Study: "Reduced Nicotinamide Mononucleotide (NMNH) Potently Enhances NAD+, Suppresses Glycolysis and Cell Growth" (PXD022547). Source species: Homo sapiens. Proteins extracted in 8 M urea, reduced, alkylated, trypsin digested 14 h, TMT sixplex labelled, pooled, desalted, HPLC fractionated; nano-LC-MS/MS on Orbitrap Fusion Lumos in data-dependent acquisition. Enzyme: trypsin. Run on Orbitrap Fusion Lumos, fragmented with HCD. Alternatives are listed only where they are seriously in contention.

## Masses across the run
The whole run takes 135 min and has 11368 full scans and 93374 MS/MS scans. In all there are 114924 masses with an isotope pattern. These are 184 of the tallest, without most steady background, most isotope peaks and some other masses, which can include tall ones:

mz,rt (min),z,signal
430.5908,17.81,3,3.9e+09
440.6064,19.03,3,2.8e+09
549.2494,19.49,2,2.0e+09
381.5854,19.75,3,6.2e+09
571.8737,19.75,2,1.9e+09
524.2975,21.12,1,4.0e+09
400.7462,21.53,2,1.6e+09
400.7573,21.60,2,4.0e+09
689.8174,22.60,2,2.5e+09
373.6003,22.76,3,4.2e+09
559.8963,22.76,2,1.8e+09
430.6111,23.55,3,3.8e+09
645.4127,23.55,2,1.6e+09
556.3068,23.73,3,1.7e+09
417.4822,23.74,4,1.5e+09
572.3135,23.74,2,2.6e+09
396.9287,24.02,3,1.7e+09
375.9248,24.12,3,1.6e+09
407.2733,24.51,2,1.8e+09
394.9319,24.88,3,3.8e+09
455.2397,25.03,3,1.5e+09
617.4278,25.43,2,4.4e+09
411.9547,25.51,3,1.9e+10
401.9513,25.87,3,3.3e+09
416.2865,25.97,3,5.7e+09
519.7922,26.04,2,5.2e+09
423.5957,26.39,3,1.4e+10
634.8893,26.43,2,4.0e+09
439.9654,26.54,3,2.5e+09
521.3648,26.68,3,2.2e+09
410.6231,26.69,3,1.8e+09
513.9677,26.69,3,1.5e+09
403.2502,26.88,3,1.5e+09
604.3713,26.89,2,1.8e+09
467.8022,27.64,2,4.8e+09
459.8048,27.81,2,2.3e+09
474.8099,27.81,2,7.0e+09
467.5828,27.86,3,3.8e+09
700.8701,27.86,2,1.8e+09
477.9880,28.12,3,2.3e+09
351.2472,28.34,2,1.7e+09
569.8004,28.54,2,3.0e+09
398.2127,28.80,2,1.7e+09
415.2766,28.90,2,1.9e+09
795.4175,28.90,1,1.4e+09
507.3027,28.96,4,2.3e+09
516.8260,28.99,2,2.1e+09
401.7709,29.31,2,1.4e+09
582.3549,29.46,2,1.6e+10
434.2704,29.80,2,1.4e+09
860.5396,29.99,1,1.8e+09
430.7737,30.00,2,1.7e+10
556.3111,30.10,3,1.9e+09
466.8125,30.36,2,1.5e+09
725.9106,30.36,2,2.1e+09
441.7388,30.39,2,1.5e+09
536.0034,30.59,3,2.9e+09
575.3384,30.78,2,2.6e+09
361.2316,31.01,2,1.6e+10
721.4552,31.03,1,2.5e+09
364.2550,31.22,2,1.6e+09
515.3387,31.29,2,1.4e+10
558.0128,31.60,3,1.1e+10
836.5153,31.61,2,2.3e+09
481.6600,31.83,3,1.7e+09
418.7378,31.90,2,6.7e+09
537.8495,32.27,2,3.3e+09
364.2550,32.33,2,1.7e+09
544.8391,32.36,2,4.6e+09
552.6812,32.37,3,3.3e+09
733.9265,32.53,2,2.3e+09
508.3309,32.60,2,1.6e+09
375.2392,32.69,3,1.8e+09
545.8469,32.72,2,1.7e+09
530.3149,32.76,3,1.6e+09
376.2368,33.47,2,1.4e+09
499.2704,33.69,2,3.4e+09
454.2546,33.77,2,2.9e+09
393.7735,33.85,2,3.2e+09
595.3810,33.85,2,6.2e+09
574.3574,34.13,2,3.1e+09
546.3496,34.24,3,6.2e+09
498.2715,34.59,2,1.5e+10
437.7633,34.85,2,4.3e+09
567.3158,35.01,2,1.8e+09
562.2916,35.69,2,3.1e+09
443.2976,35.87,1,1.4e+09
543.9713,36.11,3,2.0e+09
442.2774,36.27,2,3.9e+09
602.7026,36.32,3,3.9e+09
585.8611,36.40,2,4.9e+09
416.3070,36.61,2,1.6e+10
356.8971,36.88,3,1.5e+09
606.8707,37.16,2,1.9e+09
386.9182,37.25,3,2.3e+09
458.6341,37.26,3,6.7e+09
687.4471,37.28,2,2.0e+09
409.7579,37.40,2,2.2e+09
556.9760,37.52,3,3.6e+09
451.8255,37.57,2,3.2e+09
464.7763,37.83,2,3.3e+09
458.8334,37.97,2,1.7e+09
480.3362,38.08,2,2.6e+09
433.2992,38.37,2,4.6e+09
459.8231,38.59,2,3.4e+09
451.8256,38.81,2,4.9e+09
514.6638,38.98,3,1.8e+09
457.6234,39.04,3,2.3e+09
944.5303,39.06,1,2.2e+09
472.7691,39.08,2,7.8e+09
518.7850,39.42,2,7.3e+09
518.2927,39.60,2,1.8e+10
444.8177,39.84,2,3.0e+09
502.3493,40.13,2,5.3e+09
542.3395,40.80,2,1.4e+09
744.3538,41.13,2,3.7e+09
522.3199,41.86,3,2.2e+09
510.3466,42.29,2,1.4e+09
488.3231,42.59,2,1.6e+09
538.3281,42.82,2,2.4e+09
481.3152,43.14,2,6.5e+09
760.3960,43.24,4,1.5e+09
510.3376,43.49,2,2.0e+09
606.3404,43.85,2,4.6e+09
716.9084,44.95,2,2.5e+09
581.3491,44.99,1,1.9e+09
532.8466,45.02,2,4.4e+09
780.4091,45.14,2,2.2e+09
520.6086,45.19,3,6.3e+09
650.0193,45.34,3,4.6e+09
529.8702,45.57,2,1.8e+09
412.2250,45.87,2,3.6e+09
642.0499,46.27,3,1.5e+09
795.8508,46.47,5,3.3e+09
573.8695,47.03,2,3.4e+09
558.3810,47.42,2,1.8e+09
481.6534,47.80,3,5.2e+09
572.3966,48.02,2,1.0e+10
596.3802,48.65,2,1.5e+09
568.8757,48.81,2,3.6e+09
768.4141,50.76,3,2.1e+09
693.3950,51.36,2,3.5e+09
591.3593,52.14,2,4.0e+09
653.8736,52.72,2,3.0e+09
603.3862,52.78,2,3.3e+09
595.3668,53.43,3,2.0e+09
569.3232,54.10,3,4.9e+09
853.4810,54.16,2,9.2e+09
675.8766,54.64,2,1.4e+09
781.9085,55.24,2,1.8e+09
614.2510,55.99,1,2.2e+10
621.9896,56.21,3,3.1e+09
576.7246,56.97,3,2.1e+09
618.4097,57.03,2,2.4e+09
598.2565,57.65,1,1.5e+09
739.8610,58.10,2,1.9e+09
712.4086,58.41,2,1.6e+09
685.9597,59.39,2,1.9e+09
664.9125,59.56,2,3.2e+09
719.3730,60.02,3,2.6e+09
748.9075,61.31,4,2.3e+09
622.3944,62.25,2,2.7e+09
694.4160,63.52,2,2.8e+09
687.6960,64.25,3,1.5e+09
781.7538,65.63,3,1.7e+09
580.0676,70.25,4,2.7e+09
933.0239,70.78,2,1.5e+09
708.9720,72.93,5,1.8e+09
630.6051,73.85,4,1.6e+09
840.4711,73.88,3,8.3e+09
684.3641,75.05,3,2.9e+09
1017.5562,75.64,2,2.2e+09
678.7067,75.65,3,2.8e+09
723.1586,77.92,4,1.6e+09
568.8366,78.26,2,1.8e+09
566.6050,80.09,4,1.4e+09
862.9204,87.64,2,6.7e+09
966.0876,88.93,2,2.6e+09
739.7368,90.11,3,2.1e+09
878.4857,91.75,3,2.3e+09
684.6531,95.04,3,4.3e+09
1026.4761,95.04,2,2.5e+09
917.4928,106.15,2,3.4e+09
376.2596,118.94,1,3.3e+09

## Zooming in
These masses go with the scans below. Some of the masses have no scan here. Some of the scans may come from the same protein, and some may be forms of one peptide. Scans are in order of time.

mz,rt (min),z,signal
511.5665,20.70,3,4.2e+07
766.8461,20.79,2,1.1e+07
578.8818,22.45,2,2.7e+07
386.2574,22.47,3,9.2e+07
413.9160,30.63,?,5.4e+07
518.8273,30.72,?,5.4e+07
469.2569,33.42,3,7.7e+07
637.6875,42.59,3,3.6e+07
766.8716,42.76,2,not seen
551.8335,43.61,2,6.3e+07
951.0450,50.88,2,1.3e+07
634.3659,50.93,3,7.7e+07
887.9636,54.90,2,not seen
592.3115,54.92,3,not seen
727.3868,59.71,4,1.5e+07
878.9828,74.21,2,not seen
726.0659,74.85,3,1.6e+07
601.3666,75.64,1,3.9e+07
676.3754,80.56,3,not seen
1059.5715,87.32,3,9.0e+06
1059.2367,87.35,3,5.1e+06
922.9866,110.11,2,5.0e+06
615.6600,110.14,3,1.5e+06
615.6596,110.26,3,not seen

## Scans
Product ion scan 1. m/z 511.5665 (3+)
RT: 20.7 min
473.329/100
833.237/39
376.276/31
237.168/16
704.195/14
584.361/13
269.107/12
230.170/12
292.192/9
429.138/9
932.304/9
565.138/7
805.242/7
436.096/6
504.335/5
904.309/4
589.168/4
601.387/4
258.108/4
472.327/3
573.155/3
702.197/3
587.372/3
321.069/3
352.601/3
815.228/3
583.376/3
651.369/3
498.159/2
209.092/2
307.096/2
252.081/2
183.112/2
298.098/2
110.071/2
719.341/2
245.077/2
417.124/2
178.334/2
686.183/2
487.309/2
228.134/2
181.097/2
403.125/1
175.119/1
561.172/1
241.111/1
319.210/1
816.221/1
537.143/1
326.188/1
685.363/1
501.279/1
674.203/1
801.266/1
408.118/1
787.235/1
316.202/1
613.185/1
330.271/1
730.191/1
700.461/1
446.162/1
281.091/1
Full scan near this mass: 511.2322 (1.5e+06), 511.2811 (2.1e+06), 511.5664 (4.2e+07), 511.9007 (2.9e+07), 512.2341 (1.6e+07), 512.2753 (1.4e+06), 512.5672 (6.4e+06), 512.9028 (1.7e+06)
Peak identities: 376.28 -> y1 | 473.33 -> y2 | 237.17 -> y2++ | 601.39 -> y3 | 700.46 -> y4 | 269.11 -> b2 | 429.14 -> b3 | 589.17 -> b4 | 704.20 -> b5 | 352.60 -> b5++ | 833.24 -> b6 | 417.12 -> b6++ | 932.30 -> b7 | 583.38 -> y3-H2O | 584.36 -> y3-NH3 | 686.18 -> b5-H2O | 815.23 -> b6-H2O | 408.12 -> b6-H2O++ | 241.11 -> a2 | 561.17 -> a4 | 805.24 -> a6 | 904.31 -> a7 | 228.13 -> internal VQ | 245.08 -> internal DE | 298.10 -> internal HC(cam) | 321.07 -> internal C(cam)C(cam) | 436.10 -> internal C(cam)C(cam)D | 565.14 -> internal C(cam)C(cam)DE | 573.16 -> internal HC(cam)C(cam)D | 110.07 -> Imm-H | 230.17 -> cleaved tag
First choice: MHC(cam)C(cam)DEVQPK(tmt) [0.99]
From: DNA replication licensing factor MCM6 (MCM6, Q14566)

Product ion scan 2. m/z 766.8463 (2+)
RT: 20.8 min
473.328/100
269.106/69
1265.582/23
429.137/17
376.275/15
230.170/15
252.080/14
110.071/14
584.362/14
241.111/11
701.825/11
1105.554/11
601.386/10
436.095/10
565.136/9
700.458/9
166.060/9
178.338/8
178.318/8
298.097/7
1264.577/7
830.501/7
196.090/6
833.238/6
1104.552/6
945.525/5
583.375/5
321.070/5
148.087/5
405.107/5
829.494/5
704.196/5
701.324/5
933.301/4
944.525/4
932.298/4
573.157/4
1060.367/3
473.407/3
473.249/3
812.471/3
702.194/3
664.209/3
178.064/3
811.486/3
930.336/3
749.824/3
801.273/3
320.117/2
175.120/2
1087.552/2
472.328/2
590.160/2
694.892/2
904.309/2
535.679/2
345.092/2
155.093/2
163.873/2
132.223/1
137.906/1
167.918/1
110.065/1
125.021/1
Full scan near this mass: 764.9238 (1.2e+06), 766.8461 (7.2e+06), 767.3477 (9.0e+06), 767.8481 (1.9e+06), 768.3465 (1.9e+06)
The same neutral mass as scan 1, in a different charge state and at about the same time. The peaks in common include that scan's b3, b5, b6, b7, y1, y2, y3 and y4.
Peak identities: 376.28 -> y1 | 473.33 -> y2 | 601.39 -> y3 | 700.46 -> y4 | 829.49 -> y5 | 944.53 -> y6 | 1104.55 -> y7 | 1264.58 -> y8 | 701.32 -> y9++ | 269.11 -> b2 | 429.14 -> b3 | 704.20 -> b5 | 833.24 -> b6 | 932.30 -> b7 | 1060.37 -> b8 | 583.38 -> y3-H2O | 584.36 -> y3-NH3 | 811.49 -> y5-H2O | 812.47 -> y5-NH3 | 241.11 -> a2 | 904.31 -> a7 | 298.10 -> internal HC(cam) | 321.07 -> internal C(cam)C(cam) | 405.11 -> internal C(cam)DE | 436.10 -> internal C(cam)C(cam)D | 565.14 -> internal C(cam)C(cam)DE | 573.16 -> internal HC(cam)C(cam)D | 110.07 -> Imm-H | 230.17 -> cleaved tag | 933.30 -> b7 isotope
First choice: MHC(cam)C(cam)DEVQPK(tmt) [0.99]
From: DNA replication licensing factor MCM6 (MCM6, Q14566)

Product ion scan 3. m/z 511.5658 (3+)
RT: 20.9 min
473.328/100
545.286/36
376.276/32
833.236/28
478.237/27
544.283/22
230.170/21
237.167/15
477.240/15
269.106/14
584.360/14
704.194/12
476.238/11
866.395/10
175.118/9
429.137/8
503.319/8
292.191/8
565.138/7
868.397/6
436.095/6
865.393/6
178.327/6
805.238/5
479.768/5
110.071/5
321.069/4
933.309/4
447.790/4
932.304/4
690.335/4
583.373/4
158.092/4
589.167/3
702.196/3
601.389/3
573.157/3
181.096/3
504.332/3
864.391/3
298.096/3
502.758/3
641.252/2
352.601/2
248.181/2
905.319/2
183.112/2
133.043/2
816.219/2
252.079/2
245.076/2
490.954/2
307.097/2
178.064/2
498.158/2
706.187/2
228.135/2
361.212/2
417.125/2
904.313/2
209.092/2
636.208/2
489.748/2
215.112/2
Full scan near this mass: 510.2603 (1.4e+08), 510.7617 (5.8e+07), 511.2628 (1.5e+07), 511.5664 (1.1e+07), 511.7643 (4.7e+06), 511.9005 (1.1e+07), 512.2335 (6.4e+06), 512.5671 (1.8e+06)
The same precursor as scan 1 and at about the same time. Shared peaks include scan 1's b5++, b6, b6++, b7, y1, y2, y2++ and y3.
Peak identities: 376.28 -> y1 | 473.33 -> y2 | 237.17 -> y2++ | 601.39 -> y3 | 269.11 -> b2 | 429.14 -> b3 | 589.17 -> b4 | 704.19 -> b5 | 352.60 -> b5++ | 833.24 -> b6 | 417.13 -> b6++ | 932.30 -> b7 | 583.37 -> y3-H2O | 584.36 -> y3-NH3 | 805.24 -> a6 | 904.31 -> a7 | 228.14 -> internal VQ | 245.08 -> internal DE | 298.10 -> internal HC(cam) | 321.07 -> internal C(cam)C(cam) | 436.10 -> internal C(cam)C(cam)D | 565.14 -> internal C(cam)C(cam)DE | 573.16 -> internal HC(cam)C(cam)D | 110.07 -> Imm-H | 133.04 -> Imm-C(cam) | 230.17 -> cleaved tag | 933.31 -> b7 isotope
First choice: MHC(cam)C(cam)DEVQPK(tmt) [0.99]
From: DNA replication licensing factor MCM6 (MCM6, Q14566)

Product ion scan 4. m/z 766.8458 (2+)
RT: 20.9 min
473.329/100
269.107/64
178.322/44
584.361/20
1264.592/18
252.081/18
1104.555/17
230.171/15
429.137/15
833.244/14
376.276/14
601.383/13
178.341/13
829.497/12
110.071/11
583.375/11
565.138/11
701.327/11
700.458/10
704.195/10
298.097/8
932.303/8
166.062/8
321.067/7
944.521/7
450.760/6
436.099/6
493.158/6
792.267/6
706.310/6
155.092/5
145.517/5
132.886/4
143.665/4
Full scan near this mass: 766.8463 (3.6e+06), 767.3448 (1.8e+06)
Same neutral mass as scan 1, at another charge and at about the same time. Shared peaks include scan 1's b3, b5, b6, b7, y1, y2, y3 and y4.
Peak identities: 376.28 -> y1 | 473.33 -> y2 | 601.38 -> y3 | 700.46 -> y4 | 829.50 -> y5 | 944.52 -> y6 | 1104.56 -> y7 | 1264.59 -> y8 | 701.33 -> y9++ | 269.11 -> b2 | 429.14 -> b3 | 704.20 -> b5 | 833.24 -> b6 | 932.30 -> b7 | 583.38 -> y3-H2O | 584.36 -> y3-NH3 | 298.10 -> internal HC(cam) | 321.07 -> internal C(cam)C(cam) | 436.10 -> internal C(cam)C(cam)D | 565.14 -> internal C(cam)C(cam)DE | 110.07 -> Imm-H | 230.17 -> cleaved tag
First choice: MHC(cam)C(cam)DEVQPK(tmt) [0.99]
From: DNA replication licensing factor MCM6 (MCM6, Q14566)

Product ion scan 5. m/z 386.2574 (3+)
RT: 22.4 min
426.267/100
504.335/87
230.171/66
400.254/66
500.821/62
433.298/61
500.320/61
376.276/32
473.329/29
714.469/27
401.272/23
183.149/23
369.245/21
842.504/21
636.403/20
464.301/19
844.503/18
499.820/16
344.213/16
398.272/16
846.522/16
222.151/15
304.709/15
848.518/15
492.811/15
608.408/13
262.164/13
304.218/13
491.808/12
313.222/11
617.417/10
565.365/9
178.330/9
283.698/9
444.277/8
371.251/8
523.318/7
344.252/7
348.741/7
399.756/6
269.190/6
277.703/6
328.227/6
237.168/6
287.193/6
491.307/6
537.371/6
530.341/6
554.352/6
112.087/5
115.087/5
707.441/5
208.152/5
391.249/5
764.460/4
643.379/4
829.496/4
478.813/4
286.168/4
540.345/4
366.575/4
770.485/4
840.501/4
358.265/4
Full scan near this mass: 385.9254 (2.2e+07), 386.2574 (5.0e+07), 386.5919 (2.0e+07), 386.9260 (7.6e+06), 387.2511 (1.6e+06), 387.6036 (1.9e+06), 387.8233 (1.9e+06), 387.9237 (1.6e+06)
Peak identities: 376.28 -> y1 | 433.30 -> y2 | 504.34 -> y3 | 617.42 -> y4 | 714.47 -> y5 | 287.19 -> b1 | 222.15 -> b2++ | 540.35 -> b3 | 391.25 -> b6++ | 358.27 -> y1-H2O | 426.27 -> b2-NH3 | 523.32 -> b3-NH3 | 262.16 -> b3-NH3++ | 636.40 -> b4-NH3 | 707.44 -> b5-NH3 | 764.46 -> b6-NH3 | 112.09 -> Imm-R-NH3 | 230.17 -> cleaved tag
First choice: (tmt)-GRPIAGK(tmt) [0.99]
From: Copper chaperone for superoxide dismutase (CCS, O14618)

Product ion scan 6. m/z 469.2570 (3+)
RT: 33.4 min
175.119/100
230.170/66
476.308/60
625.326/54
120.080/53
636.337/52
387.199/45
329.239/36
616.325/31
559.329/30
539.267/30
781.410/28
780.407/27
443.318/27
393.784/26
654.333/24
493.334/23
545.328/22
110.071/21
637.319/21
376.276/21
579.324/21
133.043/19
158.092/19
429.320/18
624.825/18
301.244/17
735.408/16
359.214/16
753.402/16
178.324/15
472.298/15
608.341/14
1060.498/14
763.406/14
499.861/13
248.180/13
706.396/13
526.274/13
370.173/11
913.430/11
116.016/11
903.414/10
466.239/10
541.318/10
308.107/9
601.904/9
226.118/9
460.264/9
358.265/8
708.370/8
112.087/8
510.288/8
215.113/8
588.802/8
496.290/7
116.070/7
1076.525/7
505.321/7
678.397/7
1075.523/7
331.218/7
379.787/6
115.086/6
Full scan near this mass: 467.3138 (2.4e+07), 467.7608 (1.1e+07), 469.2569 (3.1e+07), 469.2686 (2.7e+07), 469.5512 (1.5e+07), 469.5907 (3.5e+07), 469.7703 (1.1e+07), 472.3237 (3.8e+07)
Peak identities: 175.12 -> y1 | 387.20 -> y3 | 539.27 -> y8++ | 329.24 -> b1 | 476.31 -> b2 | 636.34 -> b3 | 735.41 -> b4 | 510.29 -> b6++ | 616.33 -> b8++ | 158.09 -> y1-NH3 | 370.17 -> y3-NH3 | 526.27 -> y4-NH3 | 654.33 -> y5-NH3 | 753.40 -> y6-NH3 | 913.43 -> y7-NH3 | 1060.50 -> y8-NH3 | 301.24 -> a1 | 608.34 -> a3 | 308.11 -> internal FC(cam) | 112.09 -> Imm-R-NH3 | 120.08 -> Imm-F | 133.04 -> Imm-C(cam) | 230.17 -> cleaved tag
First choice: (tmt)-VFC(cam)VQRPDR [0.99]
From: Angio-associated migratory cell protein (AAMP, Q13685)

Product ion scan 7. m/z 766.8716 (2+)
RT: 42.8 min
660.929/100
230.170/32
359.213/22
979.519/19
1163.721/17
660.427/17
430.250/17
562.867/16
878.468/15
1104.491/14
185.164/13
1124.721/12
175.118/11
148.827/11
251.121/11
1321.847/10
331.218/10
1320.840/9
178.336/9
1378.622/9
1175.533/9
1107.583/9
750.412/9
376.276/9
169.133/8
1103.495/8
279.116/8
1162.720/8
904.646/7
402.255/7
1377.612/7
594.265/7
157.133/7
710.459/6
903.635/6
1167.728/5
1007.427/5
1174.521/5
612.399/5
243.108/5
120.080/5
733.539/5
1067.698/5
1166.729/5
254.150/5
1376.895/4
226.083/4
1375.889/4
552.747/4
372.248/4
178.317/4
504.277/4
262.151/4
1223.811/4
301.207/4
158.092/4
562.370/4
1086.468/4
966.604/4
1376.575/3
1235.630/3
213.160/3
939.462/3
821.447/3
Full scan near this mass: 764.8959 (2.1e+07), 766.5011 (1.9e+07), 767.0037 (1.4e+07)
Peak identities: 175.12 -> y1 | 594.27 -> y5 | 1103.50 -> y9 | 1174.52 -> y10 | 359.21 -> b1 | 430.25 -> b2 | 939.46 -> b6 | 158.09 -> y1-NH3 | 1086.47 -> y9-NH3 | 331.22 -> a1 | 402.26 -> a2 | 230.17 -> cleaved tag
First choice: (tmt)-EAPPWENSSMR [0.90]
From: Cyclin-G-associated kinase (GAK, O14976)

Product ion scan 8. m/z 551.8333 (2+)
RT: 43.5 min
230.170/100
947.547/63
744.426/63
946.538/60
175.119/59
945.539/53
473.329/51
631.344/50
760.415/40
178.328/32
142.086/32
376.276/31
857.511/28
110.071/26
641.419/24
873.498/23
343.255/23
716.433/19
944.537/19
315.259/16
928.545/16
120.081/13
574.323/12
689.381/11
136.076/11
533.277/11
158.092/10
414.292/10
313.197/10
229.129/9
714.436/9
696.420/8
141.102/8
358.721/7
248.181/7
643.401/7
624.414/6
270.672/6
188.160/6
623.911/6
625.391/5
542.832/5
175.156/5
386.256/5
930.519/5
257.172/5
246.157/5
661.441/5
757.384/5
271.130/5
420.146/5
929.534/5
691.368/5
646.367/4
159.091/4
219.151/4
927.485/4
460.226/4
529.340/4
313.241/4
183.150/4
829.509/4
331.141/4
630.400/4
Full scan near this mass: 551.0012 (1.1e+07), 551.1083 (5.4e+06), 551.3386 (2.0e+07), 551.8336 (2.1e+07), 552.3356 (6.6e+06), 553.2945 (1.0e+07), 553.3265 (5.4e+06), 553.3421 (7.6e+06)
Peak identities: 175.12 -> y1 | 246.16 -> y2 | 529.34 -> y5 | 689.38 -> y6 | 760.42 -> y7 | 343.26 -> b1 | 414.29 -> b2 | 574.32 -> b3 | 631.34 -> b4 | 744.43 -> b5 | 857.51 -> b6 | 928.55 -> b7 | 158.09 -> y1-NH3 | 229.13 -> y2-NH3 | 315.26 -> a1 | 716.43 -> a5 | 542.83 -> precursor-H2O++ | 230.17 -> cleaved tag
First choice: (tmt)-LAC(cam)GIIAR [0.99]
From: Copper chaperone for superoxide dismutase (CCS, O14618)

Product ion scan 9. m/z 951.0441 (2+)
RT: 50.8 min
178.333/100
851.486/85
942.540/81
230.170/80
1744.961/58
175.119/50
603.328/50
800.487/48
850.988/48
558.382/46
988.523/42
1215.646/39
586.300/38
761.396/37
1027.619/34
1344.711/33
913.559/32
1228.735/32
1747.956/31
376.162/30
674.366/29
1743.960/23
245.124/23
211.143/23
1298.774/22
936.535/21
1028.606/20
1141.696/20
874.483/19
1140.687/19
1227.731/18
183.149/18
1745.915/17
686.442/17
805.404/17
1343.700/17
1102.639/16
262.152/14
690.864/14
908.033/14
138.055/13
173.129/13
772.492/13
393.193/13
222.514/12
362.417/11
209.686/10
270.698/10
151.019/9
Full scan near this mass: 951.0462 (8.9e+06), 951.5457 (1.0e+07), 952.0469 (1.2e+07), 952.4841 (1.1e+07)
Peak identities: 175.12 -> y1 | 262.15 -> y2 | 393.19 -> y3 | 603.33 -> y5 | 674.37 -> y6 | 761.40 -> y7 | 874.48 -> y8 | 988.52 -> y9 | 1215.65 -> y11 | 1343.70 -> y12 | 850.99 -> y13++ | 558.38 -> b3 | 686.44 -> b4 | 800.49 -> b5 | 913.56 -> b6 | 1027.62 -> b7 | 1140.69 -> b8 | 1227.73 -> b9 | 1298.77 -> b10 | 245.12 -> y2-NH3 | 376.16 -> y3-NH3 | 586.30 -> y5-NH3 | 173.13 -> a2 | 772.49 -> a5 | 942.54 -> precursor-NH3++ | 183.15 -> internal PI-CO | 211.14 -> internal PI | 230.17 -> cleaved tag | 851.49 -> y13++ isotope | 1141.70 -> b8 isotope
First choice: SLK(tmt)QNINLSAPIMSR [0.99]
From: DNA replication licensing factor MCM6 (MCM6, Q14566)

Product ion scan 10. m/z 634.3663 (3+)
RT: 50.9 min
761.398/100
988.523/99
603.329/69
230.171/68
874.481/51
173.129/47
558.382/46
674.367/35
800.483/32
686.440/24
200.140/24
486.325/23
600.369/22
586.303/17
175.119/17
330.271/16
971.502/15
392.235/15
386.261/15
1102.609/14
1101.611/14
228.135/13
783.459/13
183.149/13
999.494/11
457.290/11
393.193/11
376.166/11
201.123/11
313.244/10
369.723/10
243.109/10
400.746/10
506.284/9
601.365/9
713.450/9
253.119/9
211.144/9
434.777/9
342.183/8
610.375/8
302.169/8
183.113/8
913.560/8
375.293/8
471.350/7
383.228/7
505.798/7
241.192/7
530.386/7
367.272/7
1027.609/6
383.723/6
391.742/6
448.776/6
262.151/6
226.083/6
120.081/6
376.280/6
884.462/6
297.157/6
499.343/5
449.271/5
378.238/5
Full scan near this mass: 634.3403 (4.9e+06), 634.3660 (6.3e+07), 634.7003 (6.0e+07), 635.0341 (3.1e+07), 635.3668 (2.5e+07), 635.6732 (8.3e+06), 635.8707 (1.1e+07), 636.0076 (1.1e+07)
Same neutral mass as scan 9, in a different charge state and at about the same time. Recurring here: that scan's y1, y2, y3, y5, y6, y7, y8 and y9.
Peak identities: 175.12 -> y1 | 262.15 -> y2 | 393.19 -> y3 | 603.33 -> y5 | 302.17 -> y5++ | 674.37 -> y6 | 761.40 -> y7 | 874.48 -> y8 | 988.52 -> y9 | 1101.61 -> y10 | 201.12 -> b2 | 558.38 -> b3 | 686.44 -> b4 | 800.48 -> b5 | 400.75 -> b5++ | 913.56 -> b6 | 457.29 -> b6++ | 1027.61 -> b7 | 376.17 -> y3-NH3 | 586.30 -> y5-NH3 | 971.50 -> y9-NH3 | 183.11 -> b2-H2O | 783.46 -> b5-NH3 | 391.74 -> b5-H2O++ | 392.24 -> b5-NH3++ | 448.78 -> b6-NH3++ | 505.80 -> b7-NH3++ | 173.13 -> a2 | 530.39 -> a3 | 183.15 -> internal PI-CO | 200.14 -> internal NI-CO | 211.14 -> internal PI | 228.14 -> internal NI | 243.11 -> internal QN | 342.18 -> internal PIM | 471.35 -> internal LK(tmt) | 486.33 -> internal K(tmt)Q | 600.37 -> internal K(tmt)QN | 713.45 -> internal LK(tmt)QN | 230.17 -> cleaved tag | 1102.61 -> y10 isotope
First choice: SLK(tmt)QNINLSAPIMSR [0.99]
From: DNA replication licensing factor MCM6 (MCM6, Q14566)

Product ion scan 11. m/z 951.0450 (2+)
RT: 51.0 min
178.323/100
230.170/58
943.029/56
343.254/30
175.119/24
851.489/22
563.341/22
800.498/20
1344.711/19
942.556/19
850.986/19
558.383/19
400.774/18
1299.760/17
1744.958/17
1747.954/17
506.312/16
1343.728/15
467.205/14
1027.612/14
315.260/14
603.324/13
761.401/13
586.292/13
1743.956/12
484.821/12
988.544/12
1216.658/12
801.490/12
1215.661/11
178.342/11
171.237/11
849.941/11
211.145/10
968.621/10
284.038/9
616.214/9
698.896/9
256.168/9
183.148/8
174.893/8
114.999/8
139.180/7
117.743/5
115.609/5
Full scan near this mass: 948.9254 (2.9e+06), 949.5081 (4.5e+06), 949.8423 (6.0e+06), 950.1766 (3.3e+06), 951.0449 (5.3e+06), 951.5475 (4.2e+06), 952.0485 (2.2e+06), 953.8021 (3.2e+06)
The same neutral mass as scan 10, at another charge and at about the same time. Shared peaks include scan 10's b3, b5, b7, y1, y5 and y7.
Peak identities: 175.12 -> y1 | 603.32 -> y5 | 761.40 -> y7 | 1215.66 -> y11 | 1343.73 -> y12 | 850.99 -> y13++ | 558.38 -> b3 | 800.50 -> b5 | 1027.61 -> b7 | 586.29 -> y5-NH3 | 230.17 -> cleaved tag | 851.49 -> y13++ isotope | 1216.66 -> y11 isotope
First choice: SLK(tmt)QNINLSAPIMSR [0.99]
From: DNA replication licensing factor MCM6 (MCM6, Q14566)

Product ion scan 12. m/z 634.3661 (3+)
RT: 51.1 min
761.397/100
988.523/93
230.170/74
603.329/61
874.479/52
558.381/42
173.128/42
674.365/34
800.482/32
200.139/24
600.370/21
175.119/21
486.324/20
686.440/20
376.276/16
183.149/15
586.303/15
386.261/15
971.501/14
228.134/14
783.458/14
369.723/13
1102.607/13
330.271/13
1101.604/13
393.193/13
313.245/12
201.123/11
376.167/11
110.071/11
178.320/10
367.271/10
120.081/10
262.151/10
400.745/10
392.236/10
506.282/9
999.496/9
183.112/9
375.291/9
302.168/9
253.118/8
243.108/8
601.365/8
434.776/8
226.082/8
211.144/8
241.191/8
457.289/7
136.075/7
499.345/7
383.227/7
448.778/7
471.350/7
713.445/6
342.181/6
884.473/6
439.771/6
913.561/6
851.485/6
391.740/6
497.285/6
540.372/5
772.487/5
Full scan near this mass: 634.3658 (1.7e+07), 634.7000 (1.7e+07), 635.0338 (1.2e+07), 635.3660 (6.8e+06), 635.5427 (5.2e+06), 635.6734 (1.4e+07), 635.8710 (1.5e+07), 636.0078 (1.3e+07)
The same precursor as scan 10 and at about the same time. Recurring here: that scan's y3, y5, y5++, y6, y7, y8, y9 and y10.
Peak identities: 175.12 -> y1 | 262.15 -> y2 | 393.19 -> y3 | 603.33 -> y5 | 302.17 -> y5++ | 674.37 -> y6 | 761.40 -> y7 | 874.48 -> y8 | 988.52 -> y9 | 1101.60 -> y10 | 201.12 -> b2 | 558.38 -> b3 | 686.44 -> b4 | 800.48 -> b5 | 400.75 -> b5++ | 913.56 -> b6 | 457.29 -> b6++ | 376.17 -> y3-NH3 | 586.30 -> y5-NH3 | 971.50 -> y9-NH3 | 183.11 -> b2-H2O | 540.37 -> b3-H2O | 783.46 -> b5-NH3 | 391.74 -> b5-H2O++ | 448.78 -> b6-NH3++ | 173.13 -> a2 | 772.49 -> a5 | 183.15 -> internal PI-CO | 200.14 -> internal NI-CO | 211.14 -> internal PI | 228.13 -> internal NI | 243.11 -> internal QN | 342.18 -> internal PIM | 471.35 -> internal LK(tmt) | 486.32 -> internal K(tmt)Q | 600.37 -> internal K(tmt)QN | 713.45 -> internal LK(tmt)QN | 230.17 -> cleaved tag | 1102.61 -> y10 isotope
First choice: SLK(tmt)QNINLSAPIMSR [0.99]
From: DNA replication licensing factor MCM6 (MCM6, Q14566)

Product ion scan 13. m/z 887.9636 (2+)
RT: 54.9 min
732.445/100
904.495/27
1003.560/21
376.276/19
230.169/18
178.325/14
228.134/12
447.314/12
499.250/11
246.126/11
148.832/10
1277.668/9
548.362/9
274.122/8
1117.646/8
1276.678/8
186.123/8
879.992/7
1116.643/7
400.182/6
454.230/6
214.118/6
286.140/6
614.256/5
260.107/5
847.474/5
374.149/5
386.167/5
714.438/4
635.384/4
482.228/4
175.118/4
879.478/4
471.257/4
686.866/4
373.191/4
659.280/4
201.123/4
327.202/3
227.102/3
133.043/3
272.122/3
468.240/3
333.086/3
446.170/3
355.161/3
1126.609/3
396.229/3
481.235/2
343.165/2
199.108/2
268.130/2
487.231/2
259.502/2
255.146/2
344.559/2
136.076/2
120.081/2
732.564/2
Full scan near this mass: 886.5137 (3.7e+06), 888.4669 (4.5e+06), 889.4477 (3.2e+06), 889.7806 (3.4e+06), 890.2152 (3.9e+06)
Peak identities: 376.28 -> y1 | 447.31 -> y2 | 548.36 -> y3 | 635.38 -> y4 | 732.45 -> y5 | 847.47 -> y6 | 904.50 -> y7 | 1003.56 -> y8 | 1116.64 -> y9 | 1276.68 -> y10 | 286.14 -> b3 | 400.18 -> b4 | 499.25 -> b5 | 659.28 -> b6 | 714.44 -> y5-H2O | 268.13 -> b3-H2O | 481.24 -> b5-H2O | 482.23 -> b5-NH3 | 471.26 -> a5 | 186.12 -> internal NV-CO | 214.12 -> internal NV | 228.13 -> internal IN | 246.13 -> internal C(cam)I-CO | 260.11 -> internal VC(cam) | 272.12 -> internal VGD | 274.12 -> internal C(cam)I | 327.20 -> internal INV | 373.19 -> internal VC(cam)I | 374.15 -> internal NVC(cam) | 487.23 -> internal INVC(cam) | 133.04 -> Imm-C(cam) | 230.17 -> cleaved tag | 1117.65 -> y9 isotope
First choice: GDINVC(cam)IVGDPSTAK(tmt) [0.99]
From: DNA replication licensing factor MCM6 (MCM6, Q14566)

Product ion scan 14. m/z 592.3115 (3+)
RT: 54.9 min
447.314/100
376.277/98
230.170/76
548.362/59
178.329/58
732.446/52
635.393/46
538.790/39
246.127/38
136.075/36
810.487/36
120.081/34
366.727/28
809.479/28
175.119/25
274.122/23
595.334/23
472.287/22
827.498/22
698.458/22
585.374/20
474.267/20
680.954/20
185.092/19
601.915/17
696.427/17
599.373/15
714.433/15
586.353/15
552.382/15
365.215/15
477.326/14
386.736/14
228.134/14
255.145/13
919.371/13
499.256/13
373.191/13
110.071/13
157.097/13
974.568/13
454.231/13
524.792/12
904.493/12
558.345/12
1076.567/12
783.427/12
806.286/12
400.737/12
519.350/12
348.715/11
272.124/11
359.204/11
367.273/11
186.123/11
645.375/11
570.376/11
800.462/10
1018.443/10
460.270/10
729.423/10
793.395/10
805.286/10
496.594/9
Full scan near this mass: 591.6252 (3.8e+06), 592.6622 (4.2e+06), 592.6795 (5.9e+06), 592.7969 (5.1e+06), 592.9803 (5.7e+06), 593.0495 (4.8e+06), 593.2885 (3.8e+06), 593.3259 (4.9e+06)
Same neutral mass as scan 13, at another charge and at about the same time. The peaks in common include scan 13's b5, y1, y2, y3, y4, y5 and y7.
Peak identities: 376.28 -> y1 | 447.31 -> y2 | 548.36 -> y3 | 635.39 -> y4 | 732.45 -> y5 | 366.73 -> y5++ | 904.49 -> y7 | 499.26 -> b5 | 714.43 -> y5-H2O | 272.12 -> internal VGD | 373.19 -> internal VC(cam)I | 230.17 -> cleaved tag
First choice: GDINVC(cam)IVGDPSTAK(tmt) [0.99]
From: DNA replication licensing factor MCM6 (MCM6, Q14566)

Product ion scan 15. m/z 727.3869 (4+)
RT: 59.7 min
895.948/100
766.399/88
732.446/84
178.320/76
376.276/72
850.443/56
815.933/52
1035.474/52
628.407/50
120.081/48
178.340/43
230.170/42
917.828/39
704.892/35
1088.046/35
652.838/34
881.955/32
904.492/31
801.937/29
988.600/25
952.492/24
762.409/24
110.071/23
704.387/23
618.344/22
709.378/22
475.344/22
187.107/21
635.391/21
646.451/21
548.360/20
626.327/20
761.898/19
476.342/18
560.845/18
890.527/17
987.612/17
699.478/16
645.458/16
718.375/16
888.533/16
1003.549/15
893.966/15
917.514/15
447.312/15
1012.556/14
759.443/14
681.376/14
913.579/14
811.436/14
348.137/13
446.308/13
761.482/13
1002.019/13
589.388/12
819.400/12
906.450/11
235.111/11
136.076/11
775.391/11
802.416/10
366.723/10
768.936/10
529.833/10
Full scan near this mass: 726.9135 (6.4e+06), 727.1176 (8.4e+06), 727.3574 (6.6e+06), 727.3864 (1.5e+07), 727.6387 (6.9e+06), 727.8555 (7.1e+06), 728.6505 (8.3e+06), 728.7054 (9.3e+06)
Compared with scan 14, the neutral mass is about 1131.61 Da heavier. Recurring here: scan 14's y1, y2, y3, y4, y5, y5++ and y7.
Peak identities: 376.28 -> y1 | 447.31 -> y2 | 548.36 -> y3 | 635.39 -> y4 | 732.45 -> y5 | 366.72 -> y5++ | 904.49 -> y7 | 801.94 -> y13++ | 652.84 -> b11++ | 709.38 -> b12++ | 766.40 -> b13++ | 815.93 -> b14++ | 895.95 -> b15++ | 952.49 -> b16++ | 1002.02 -> b17++ | 1088.05 -> b19++ | 850.44 -> y14-H2O++ | 230.17 -> cleaved tag
First choice: (tmt)-TTGEGTSLRGDINVC(cam)IVGDPSTAK(tmt) [0.99]
From: DNA replication licensing factor MCM6 (MCM6, Q14566)

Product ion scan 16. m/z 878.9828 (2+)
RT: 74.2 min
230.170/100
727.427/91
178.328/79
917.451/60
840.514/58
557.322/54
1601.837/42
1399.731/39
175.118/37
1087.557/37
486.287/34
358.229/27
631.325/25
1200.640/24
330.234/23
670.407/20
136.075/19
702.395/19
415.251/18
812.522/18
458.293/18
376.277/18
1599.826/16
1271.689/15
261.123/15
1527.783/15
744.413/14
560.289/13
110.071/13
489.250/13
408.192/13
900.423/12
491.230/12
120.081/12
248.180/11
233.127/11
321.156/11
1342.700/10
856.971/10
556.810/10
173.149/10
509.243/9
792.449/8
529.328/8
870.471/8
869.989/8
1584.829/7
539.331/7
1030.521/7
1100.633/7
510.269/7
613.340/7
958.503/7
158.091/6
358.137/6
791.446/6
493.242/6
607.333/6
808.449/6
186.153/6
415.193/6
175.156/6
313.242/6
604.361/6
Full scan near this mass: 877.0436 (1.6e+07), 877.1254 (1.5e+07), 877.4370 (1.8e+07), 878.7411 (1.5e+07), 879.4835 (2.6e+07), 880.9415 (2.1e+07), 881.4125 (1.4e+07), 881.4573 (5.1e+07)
Peak identities: 175.12 -> y1 | 510.27 -> y4 | 917.45 -> y7 | 1030.52 -> y8 | 1087.56 -> y9 | 1200.64 -> y10 | 1271.69 -> y11 | 1342.70 -> y12 | 1399.73 -> y13 | 358.23 -> b1 | 415.25 -> b2 | 486.29 -> b3 | 557.32 -> b4 | 670.41 -> b5 | 727.43 -> b6 | 840.51 -> b7 | 1100.63 -> b9 | 158.09 -> y1-NH3 | 321.16 -> y2-NH3 | 493.24 -> y4-NH3 | 900.42 -> y7-NH3 | 330.23 -> a1 | 458.29 -> a3 | 529.33 -> a4 | 812.52 -> a7 | 869.99 -> precursor-H2O++ | 870.47 -> precursor-NH3++ | 233.13 -> internal PY-CO | 261.12 -> internal PY | 408.19 -> internal PYF | 509.24 -> internal PYFT | 120.08 -> Imm-F | 136.08 -> Imm-Y | 230.17 -> cleaved tag
First choice: (tmt)-QGAAIGIPYFTAYR [0.99]
From: Quinone oxidoreductase (CRYZ, Q08257)

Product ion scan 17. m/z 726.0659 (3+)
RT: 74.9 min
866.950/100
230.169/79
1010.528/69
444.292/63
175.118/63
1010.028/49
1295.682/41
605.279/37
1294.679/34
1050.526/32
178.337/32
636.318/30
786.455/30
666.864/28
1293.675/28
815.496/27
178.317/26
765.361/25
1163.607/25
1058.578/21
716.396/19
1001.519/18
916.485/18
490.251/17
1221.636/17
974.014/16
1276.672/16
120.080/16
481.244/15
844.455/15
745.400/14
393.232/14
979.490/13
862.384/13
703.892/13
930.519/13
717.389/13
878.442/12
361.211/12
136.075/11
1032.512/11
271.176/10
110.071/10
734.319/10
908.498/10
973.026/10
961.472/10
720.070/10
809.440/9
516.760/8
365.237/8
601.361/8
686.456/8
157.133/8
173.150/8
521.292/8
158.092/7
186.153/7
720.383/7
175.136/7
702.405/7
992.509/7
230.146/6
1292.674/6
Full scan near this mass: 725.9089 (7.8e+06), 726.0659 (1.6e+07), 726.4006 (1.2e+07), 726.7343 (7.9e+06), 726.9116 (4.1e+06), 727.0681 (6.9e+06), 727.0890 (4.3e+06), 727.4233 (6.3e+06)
Peak identities: 175.12 -> y1 | 444.29 -> y4 | 745.40 -> y6 | 844.46 -> y7 | 601.36 -> y8++ | 786.46 -> y11++ | 908.50 -> y13++ | 361.21 -> b1 | 490.25 -> b2 | 605.28 -> b3 | 734.32 -> b4 | 862.38 -> b5 | 666.86 -> b7++ | 716.40 -> b8++ | 809.44 -> b9++ | 866.95 -> b10++ | 916.49 -> b11++ | 973.03 -> b12++ | 158.09 -> y1-NH3 | 720.07 -> precursor-H2O+++ | 720.38 -> precursor-NH3+++ | 230.17 -> cleaved tag
First choice: (tmt)-MEDEQLK(tmt)VWDVIGR [0.99]
From: Copper chaperone for superoxide dismutase (CCS, O14618)

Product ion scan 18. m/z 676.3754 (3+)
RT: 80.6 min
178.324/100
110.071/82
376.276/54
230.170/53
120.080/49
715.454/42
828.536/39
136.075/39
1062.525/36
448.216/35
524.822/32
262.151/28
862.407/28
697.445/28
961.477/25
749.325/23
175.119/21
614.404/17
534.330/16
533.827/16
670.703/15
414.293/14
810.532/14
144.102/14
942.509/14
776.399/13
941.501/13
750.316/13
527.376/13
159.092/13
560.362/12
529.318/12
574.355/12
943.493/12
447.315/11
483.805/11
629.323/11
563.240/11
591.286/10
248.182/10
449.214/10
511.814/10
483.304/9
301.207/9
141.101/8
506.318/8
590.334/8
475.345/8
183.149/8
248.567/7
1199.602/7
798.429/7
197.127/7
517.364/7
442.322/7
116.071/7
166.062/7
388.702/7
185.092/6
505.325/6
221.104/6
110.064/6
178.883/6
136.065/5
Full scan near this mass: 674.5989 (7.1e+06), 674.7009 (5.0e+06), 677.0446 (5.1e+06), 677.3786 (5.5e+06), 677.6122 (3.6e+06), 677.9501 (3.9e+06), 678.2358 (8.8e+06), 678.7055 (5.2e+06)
Peak identities: 175.12 -> y1 | 262.15 -> y2 | 448.22 -> y4 | 563.24 -> y5 | 749.33 -> y6 | 862.41 -> y7 | 961.48 -> y8 | 1062.53 -> y9 | 301.21 -> b1 | 414.29 -> b2 | 527.38 -> b3 | 614.40 -> b4 | 715.45 -> b5 | 828.54 -> b6 | 483.30 -> b7++ | 533.83 -> b8++ | 591.29 -> y10-H2O++ | 697.45 -> b5-H2O | 810.53 -> b6-H2O | 524.82 -> b8-H2O++ | 574.36 -> b9-H2O++ | 670.70 -> precursor-NH3+++ | 110.07 -> Imm-H | 159.09 -> Imm-W | 230.17 -> cleaved tag | 483.81 -> b7++ isotope | 534.33 -> b8++ isotope
First choice: (tmt)-ALLSTLHTVLWDGESR [0.99]
From: Cyclin-G-associated kinase (GAK, O14976)

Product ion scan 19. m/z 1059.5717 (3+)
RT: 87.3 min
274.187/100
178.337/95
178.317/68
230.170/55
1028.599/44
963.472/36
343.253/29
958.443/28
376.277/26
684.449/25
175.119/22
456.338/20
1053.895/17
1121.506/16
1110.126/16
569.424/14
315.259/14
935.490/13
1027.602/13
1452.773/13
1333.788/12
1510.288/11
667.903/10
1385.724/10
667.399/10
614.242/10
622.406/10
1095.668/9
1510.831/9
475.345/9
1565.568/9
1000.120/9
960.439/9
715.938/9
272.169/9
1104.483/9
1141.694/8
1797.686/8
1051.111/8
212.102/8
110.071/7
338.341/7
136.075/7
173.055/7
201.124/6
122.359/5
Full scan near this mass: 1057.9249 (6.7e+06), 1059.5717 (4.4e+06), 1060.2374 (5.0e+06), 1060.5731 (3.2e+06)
Peak identities: 175.12 -> y1 | 274.19 -> y2 | 958.44 -> y8 | 1121.51 -> y9 | 343.25 -> b1 | 456.34 -> b2 | 569.42 -> b3 | 684.45 -> b4 | 1027.60 -> b7 | 1104.48 -> y9-NH3 | 1385.72 -> b20-NH3++ | 315.26 -> a1 | 136.08 -> Imm-Y | 230.17 -> cleaved tag | 1028.60 -> b7 isotope
First choice: (tmt)-LLLDNTQIMNALQK(tmt)YPNC(cam)PTDVR selected as M+1 [0.75]; (tmt)-LLLDNTQIMN(deam)ALQK(tmt)YPNC(cam)PTDVR [0.10]
The extra dalton could be deamidation or an isotope peak.
From: Origin recognition complex subunit 4 (ORC4, O43929)

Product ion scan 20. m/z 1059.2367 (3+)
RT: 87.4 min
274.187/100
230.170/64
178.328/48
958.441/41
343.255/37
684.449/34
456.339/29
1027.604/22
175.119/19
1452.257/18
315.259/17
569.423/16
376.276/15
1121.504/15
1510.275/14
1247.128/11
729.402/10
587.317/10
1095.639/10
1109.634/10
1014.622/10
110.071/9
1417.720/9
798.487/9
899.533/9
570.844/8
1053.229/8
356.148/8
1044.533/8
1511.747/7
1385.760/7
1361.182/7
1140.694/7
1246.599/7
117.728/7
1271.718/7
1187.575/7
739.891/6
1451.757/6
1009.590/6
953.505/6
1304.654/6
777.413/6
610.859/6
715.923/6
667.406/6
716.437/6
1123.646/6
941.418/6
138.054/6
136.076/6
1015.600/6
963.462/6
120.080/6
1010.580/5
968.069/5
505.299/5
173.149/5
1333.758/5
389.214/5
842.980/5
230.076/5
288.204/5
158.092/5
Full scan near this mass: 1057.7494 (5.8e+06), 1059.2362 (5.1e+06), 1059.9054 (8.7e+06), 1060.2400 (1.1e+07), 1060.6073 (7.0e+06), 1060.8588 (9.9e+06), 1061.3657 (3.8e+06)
Peak identities: 175.12 -> y1 | 274.19 -> y2 | 389.21 -> y3 | 587.32 -> y5 | 958.44 -> y8 | 1121.50 -> y9 | 739.89 -> y10++ | 343.26 -> b1 | 456.34 -> b2 | 569.42 -> b3 | 684.45 -> b4 | 798.49 -> b5 | 899.53 -> b6 | 1027.60 -> b7 | 1140.69 -> b8 | 1271.72 -> b9 | 1385.76 -> b10 | 1109.63 -> b15++ | 1451.76 -> b21++ | 158.09 -> y1-NH3 | 941.42 -> y8-NH3 | 1009.59 -> b7-H2O | 1010.58 -> b7-NH3 | 1123.65 -> b8-NH3 | 315.26 -> a1 | 1053.23 -> precursor-H2O+++ | 230.08 -> internal DN | 136.08 -> Imm-Y | 230.17 -> cleaved tag | 1452.26 -> b21++ isotope
First choice: (tmt)-LLLDNTQIMNALQK(tmt)YPNC(cam)PTDVR [0.99]
From: Origin recognition complex subunit 4 (ORC4, O43929)

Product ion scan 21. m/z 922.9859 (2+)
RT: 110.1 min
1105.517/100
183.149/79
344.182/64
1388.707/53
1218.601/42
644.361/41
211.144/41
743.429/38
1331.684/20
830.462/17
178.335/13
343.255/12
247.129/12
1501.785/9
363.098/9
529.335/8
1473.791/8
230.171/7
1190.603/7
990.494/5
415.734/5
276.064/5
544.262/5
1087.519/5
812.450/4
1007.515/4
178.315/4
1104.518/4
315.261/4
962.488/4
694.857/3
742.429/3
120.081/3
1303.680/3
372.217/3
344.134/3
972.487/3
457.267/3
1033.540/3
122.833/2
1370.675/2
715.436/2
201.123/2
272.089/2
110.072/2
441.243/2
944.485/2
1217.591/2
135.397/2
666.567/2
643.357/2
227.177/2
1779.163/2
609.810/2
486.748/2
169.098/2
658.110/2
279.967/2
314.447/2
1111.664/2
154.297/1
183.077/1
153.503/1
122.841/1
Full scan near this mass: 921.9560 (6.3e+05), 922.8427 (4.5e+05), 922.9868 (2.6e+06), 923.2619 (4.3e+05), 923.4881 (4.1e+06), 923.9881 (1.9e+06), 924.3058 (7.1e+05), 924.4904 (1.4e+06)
Peak identities: 247.13 -> y2 | 344.18 -> y3 | 457.27 -> y4 | 343.26 -> b1 | 529.34 -> b2 | 644.36 -> b3 | 743.43 -> b4 | 830.46 -> b5 | 990.49 -> b6 | 1105.52 -> b7 | 1218.60 -> b8 | 1331.68 -> b9 | 1388.71 -> b10 | 1501.79 -> b11 | 812.45 -> b5-H2O | 972.49 -> b6-H2O | 1087.52 -> b7-H2O | 315.26 -> a1 | 715.44 -> a4 | 1190.60 -> a8 | 1473.79 -> a11 | 183.15 -> internal LP-CO | 211.14 -> internal LP | 227.18 -> internal LL | 276.06 -> internal C(cam)D | 363.10 -> internal SC(cam)D | 230.17 -> cleaved tag
First choice: (tmt)-LWDVSC(cam)DLLGLPID [0.99]
From: Retinol dehydrogenase 11 (RDH11, Q8TC12)

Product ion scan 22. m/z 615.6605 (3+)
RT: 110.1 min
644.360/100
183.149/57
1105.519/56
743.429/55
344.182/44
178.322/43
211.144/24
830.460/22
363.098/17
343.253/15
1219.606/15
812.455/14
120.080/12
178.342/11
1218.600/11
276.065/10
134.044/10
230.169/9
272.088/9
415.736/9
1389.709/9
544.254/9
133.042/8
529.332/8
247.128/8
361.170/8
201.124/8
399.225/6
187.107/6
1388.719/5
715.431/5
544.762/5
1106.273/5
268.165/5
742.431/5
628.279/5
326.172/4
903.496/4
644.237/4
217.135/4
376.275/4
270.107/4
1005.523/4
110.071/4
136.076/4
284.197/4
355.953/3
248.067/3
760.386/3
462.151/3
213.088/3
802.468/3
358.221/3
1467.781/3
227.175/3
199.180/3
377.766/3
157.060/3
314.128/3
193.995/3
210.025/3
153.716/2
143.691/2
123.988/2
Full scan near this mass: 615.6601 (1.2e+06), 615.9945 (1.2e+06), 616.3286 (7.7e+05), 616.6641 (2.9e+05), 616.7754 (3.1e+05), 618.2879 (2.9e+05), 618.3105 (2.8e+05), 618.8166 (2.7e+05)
Same neutral mass as scan 21, in a different charge state and at about the same time. Recurring here: scan 21's b3, b4, b5, b7, b8, b10, y2 and y3.
Peak identities: 134.04 -> y1 | 247.13 -> y2 | 344.18 -> y3 | 343.25 -> b1 | 529.33 -> b2 | 644.36 -> b3 | 743.43 -> b4 | 830.46 -> b5 | 1105.52 -> b7 | 1218.60 -> b8 | 1388.72 -> b10 | 326.17 -> y3-H2O | 812.46 -> b5-H2O | 715.43 -> a4 | 802.47 -> a5 | 183.15 -> internal LP-CO | 187.11 -> internal VS | 199.18 -> internal LL-CO | 211.14 -> internal LP | 227.18 -> internal LL | 268.17 -> internal GLP | 276.07 -> internal C(cam)D | 284.20 -> internal LLG | 363.10 -> internal SC(cam)D | 399.23 -> internal DLLG | 133.04 -> Imm-C(cam) | 230.17 -> cleaved tag | 1219.61 -> b8 isotope
First choice: (tmt)-LWDVSC(cam)DLLGLPID [0.99]
From: Retinol dehydrogenase 11 (RDH11, Q8TC12)

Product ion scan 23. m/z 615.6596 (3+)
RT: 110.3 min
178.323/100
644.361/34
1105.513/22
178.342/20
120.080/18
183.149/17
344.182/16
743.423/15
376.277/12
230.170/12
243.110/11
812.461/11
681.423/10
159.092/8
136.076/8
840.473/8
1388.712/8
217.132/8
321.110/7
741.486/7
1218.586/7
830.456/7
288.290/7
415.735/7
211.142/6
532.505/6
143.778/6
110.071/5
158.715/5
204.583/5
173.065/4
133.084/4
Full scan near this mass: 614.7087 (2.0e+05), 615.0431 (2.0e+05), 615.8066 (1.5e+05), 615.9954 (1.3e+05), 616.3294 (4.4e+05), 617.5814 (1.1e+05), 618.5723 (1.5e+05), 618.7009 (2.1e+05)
The same neutral mass as scan 21, in a different charge state and at about the same time. Shared peaks include that scan's b3, b4, b5, b7, b8, b10 and y3.
Peak identities: 344.18 -> y3 | 644.36 -> b3 | 743.42 -> b4 | 830.46 -> b5 | 1105.51 -> b7 | 1218.59 -> b8 | 1388.71 -> b10 | 812.46 -> b5-H2O | 159.09 -> Imm-W | 230.17 -> cleaved tag
First choice: (tmt)-LWDVSC(cam)DLLGLPID [0.99]
From: Retinol dehydrogenase 11 (RDH11, Q8TC12)

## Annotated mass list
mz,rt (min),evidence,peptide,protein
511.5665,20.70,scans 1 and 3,MHC(cam)C(cam)DEVQPK(tmt),MCM6
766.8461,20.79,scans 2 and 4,MHC(cam)C(cam)DEVQPK(tmt),MCM6
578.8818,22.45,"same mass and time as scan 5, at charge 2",(tmt)-GRPIAGK(tmt),CCS
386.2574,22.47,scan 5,(tmt)-GRPIAGK(tmt),CCS
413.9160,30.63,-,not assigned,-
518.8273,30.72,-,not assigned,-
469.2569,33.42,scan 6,(tmt)-VFC(cam)VQRPDR,AAMP
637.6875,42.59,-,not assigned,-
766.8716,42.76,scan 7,(tmt)-EAPPWENSSMR,GAK
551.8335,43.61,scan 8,(tmt)-LAC(cam)GIIAR,CCS
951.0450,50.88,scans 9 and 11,SLK(tmt)QNINLSAPIMSR,MCM6
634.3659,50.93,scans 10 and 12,SLK(tmt)QNINLSAPIMSR,MCM6
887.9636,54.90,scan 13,GDINVC(cam)IVGDPSTAK(tmt),MCM6
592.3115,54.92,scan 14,GDINVC(cam)IVGDPSTAK(tmt),MCM6
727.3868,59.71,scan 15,(tmt)-TTGEGTSLRGDINVC(cam)IVGDPSTAK(tmt),MCM6
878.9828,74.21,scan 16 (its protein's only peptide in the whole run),(tmt)-QGAAIGIPYFTAYR,CRYZ (rests on one peptide)
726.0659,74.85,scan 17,(tmt)-MEDEQLK(tmt)VWDVIGR,CCS
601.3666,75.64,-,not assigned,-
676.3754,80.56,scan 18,(tmt)-ALLSTLHTVLWDGESR,GAK
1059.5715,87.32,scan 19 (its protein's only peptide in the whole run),(tmt)-LLLDNTQIMNALQK(tmt)YPNC(cam)PTDVR selected as M+1 (uncertain),ORC4 (rests on one peptide)
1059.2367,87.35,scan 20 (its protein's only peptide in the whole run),(tmt)-LLLDNTQIMNALQK(tmt)YPNC(cam)PTDVR,ORC4 (rests on one peptide)
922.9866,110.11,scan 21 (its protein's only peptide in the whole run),(tmt)-LWDVSC(cam)DLLGLPID,RDH11 (rests on one peptide)
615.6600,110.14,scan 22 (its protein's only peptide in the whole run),(tmt)-LWDVSC(cam)DLLGLPID,RDH11 (rests on one peptide)
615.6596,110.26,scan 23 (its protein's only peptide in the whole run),(tmt)-LWDVSC(cam)DLLGLPID,RDH11 (rests on one peptide)

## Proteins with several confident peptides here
- Scans 1, 2, 3, 4, 9, 10, 11, 12, 13, 14 and 15: 4 peptides of DNA replication licensing factor MCM6 (MCM6, Q14566). These scans cover residues 379-402, 515-529 and 634-643 of its 821 residues.
- Scans 5, 8 and 17: 3 peptides of Copper chaperone for superoxide dismutase (CCS, O14618). These scans cover residues 183-196, 225-232 and 256-262 of its 274 residues.
- Scans 7 and 18: 2 peptides of Cyclin-G-associated kinase (GAK, O14976). These scans cover residues 718-728 and 1233-1248 of its 1311 residues.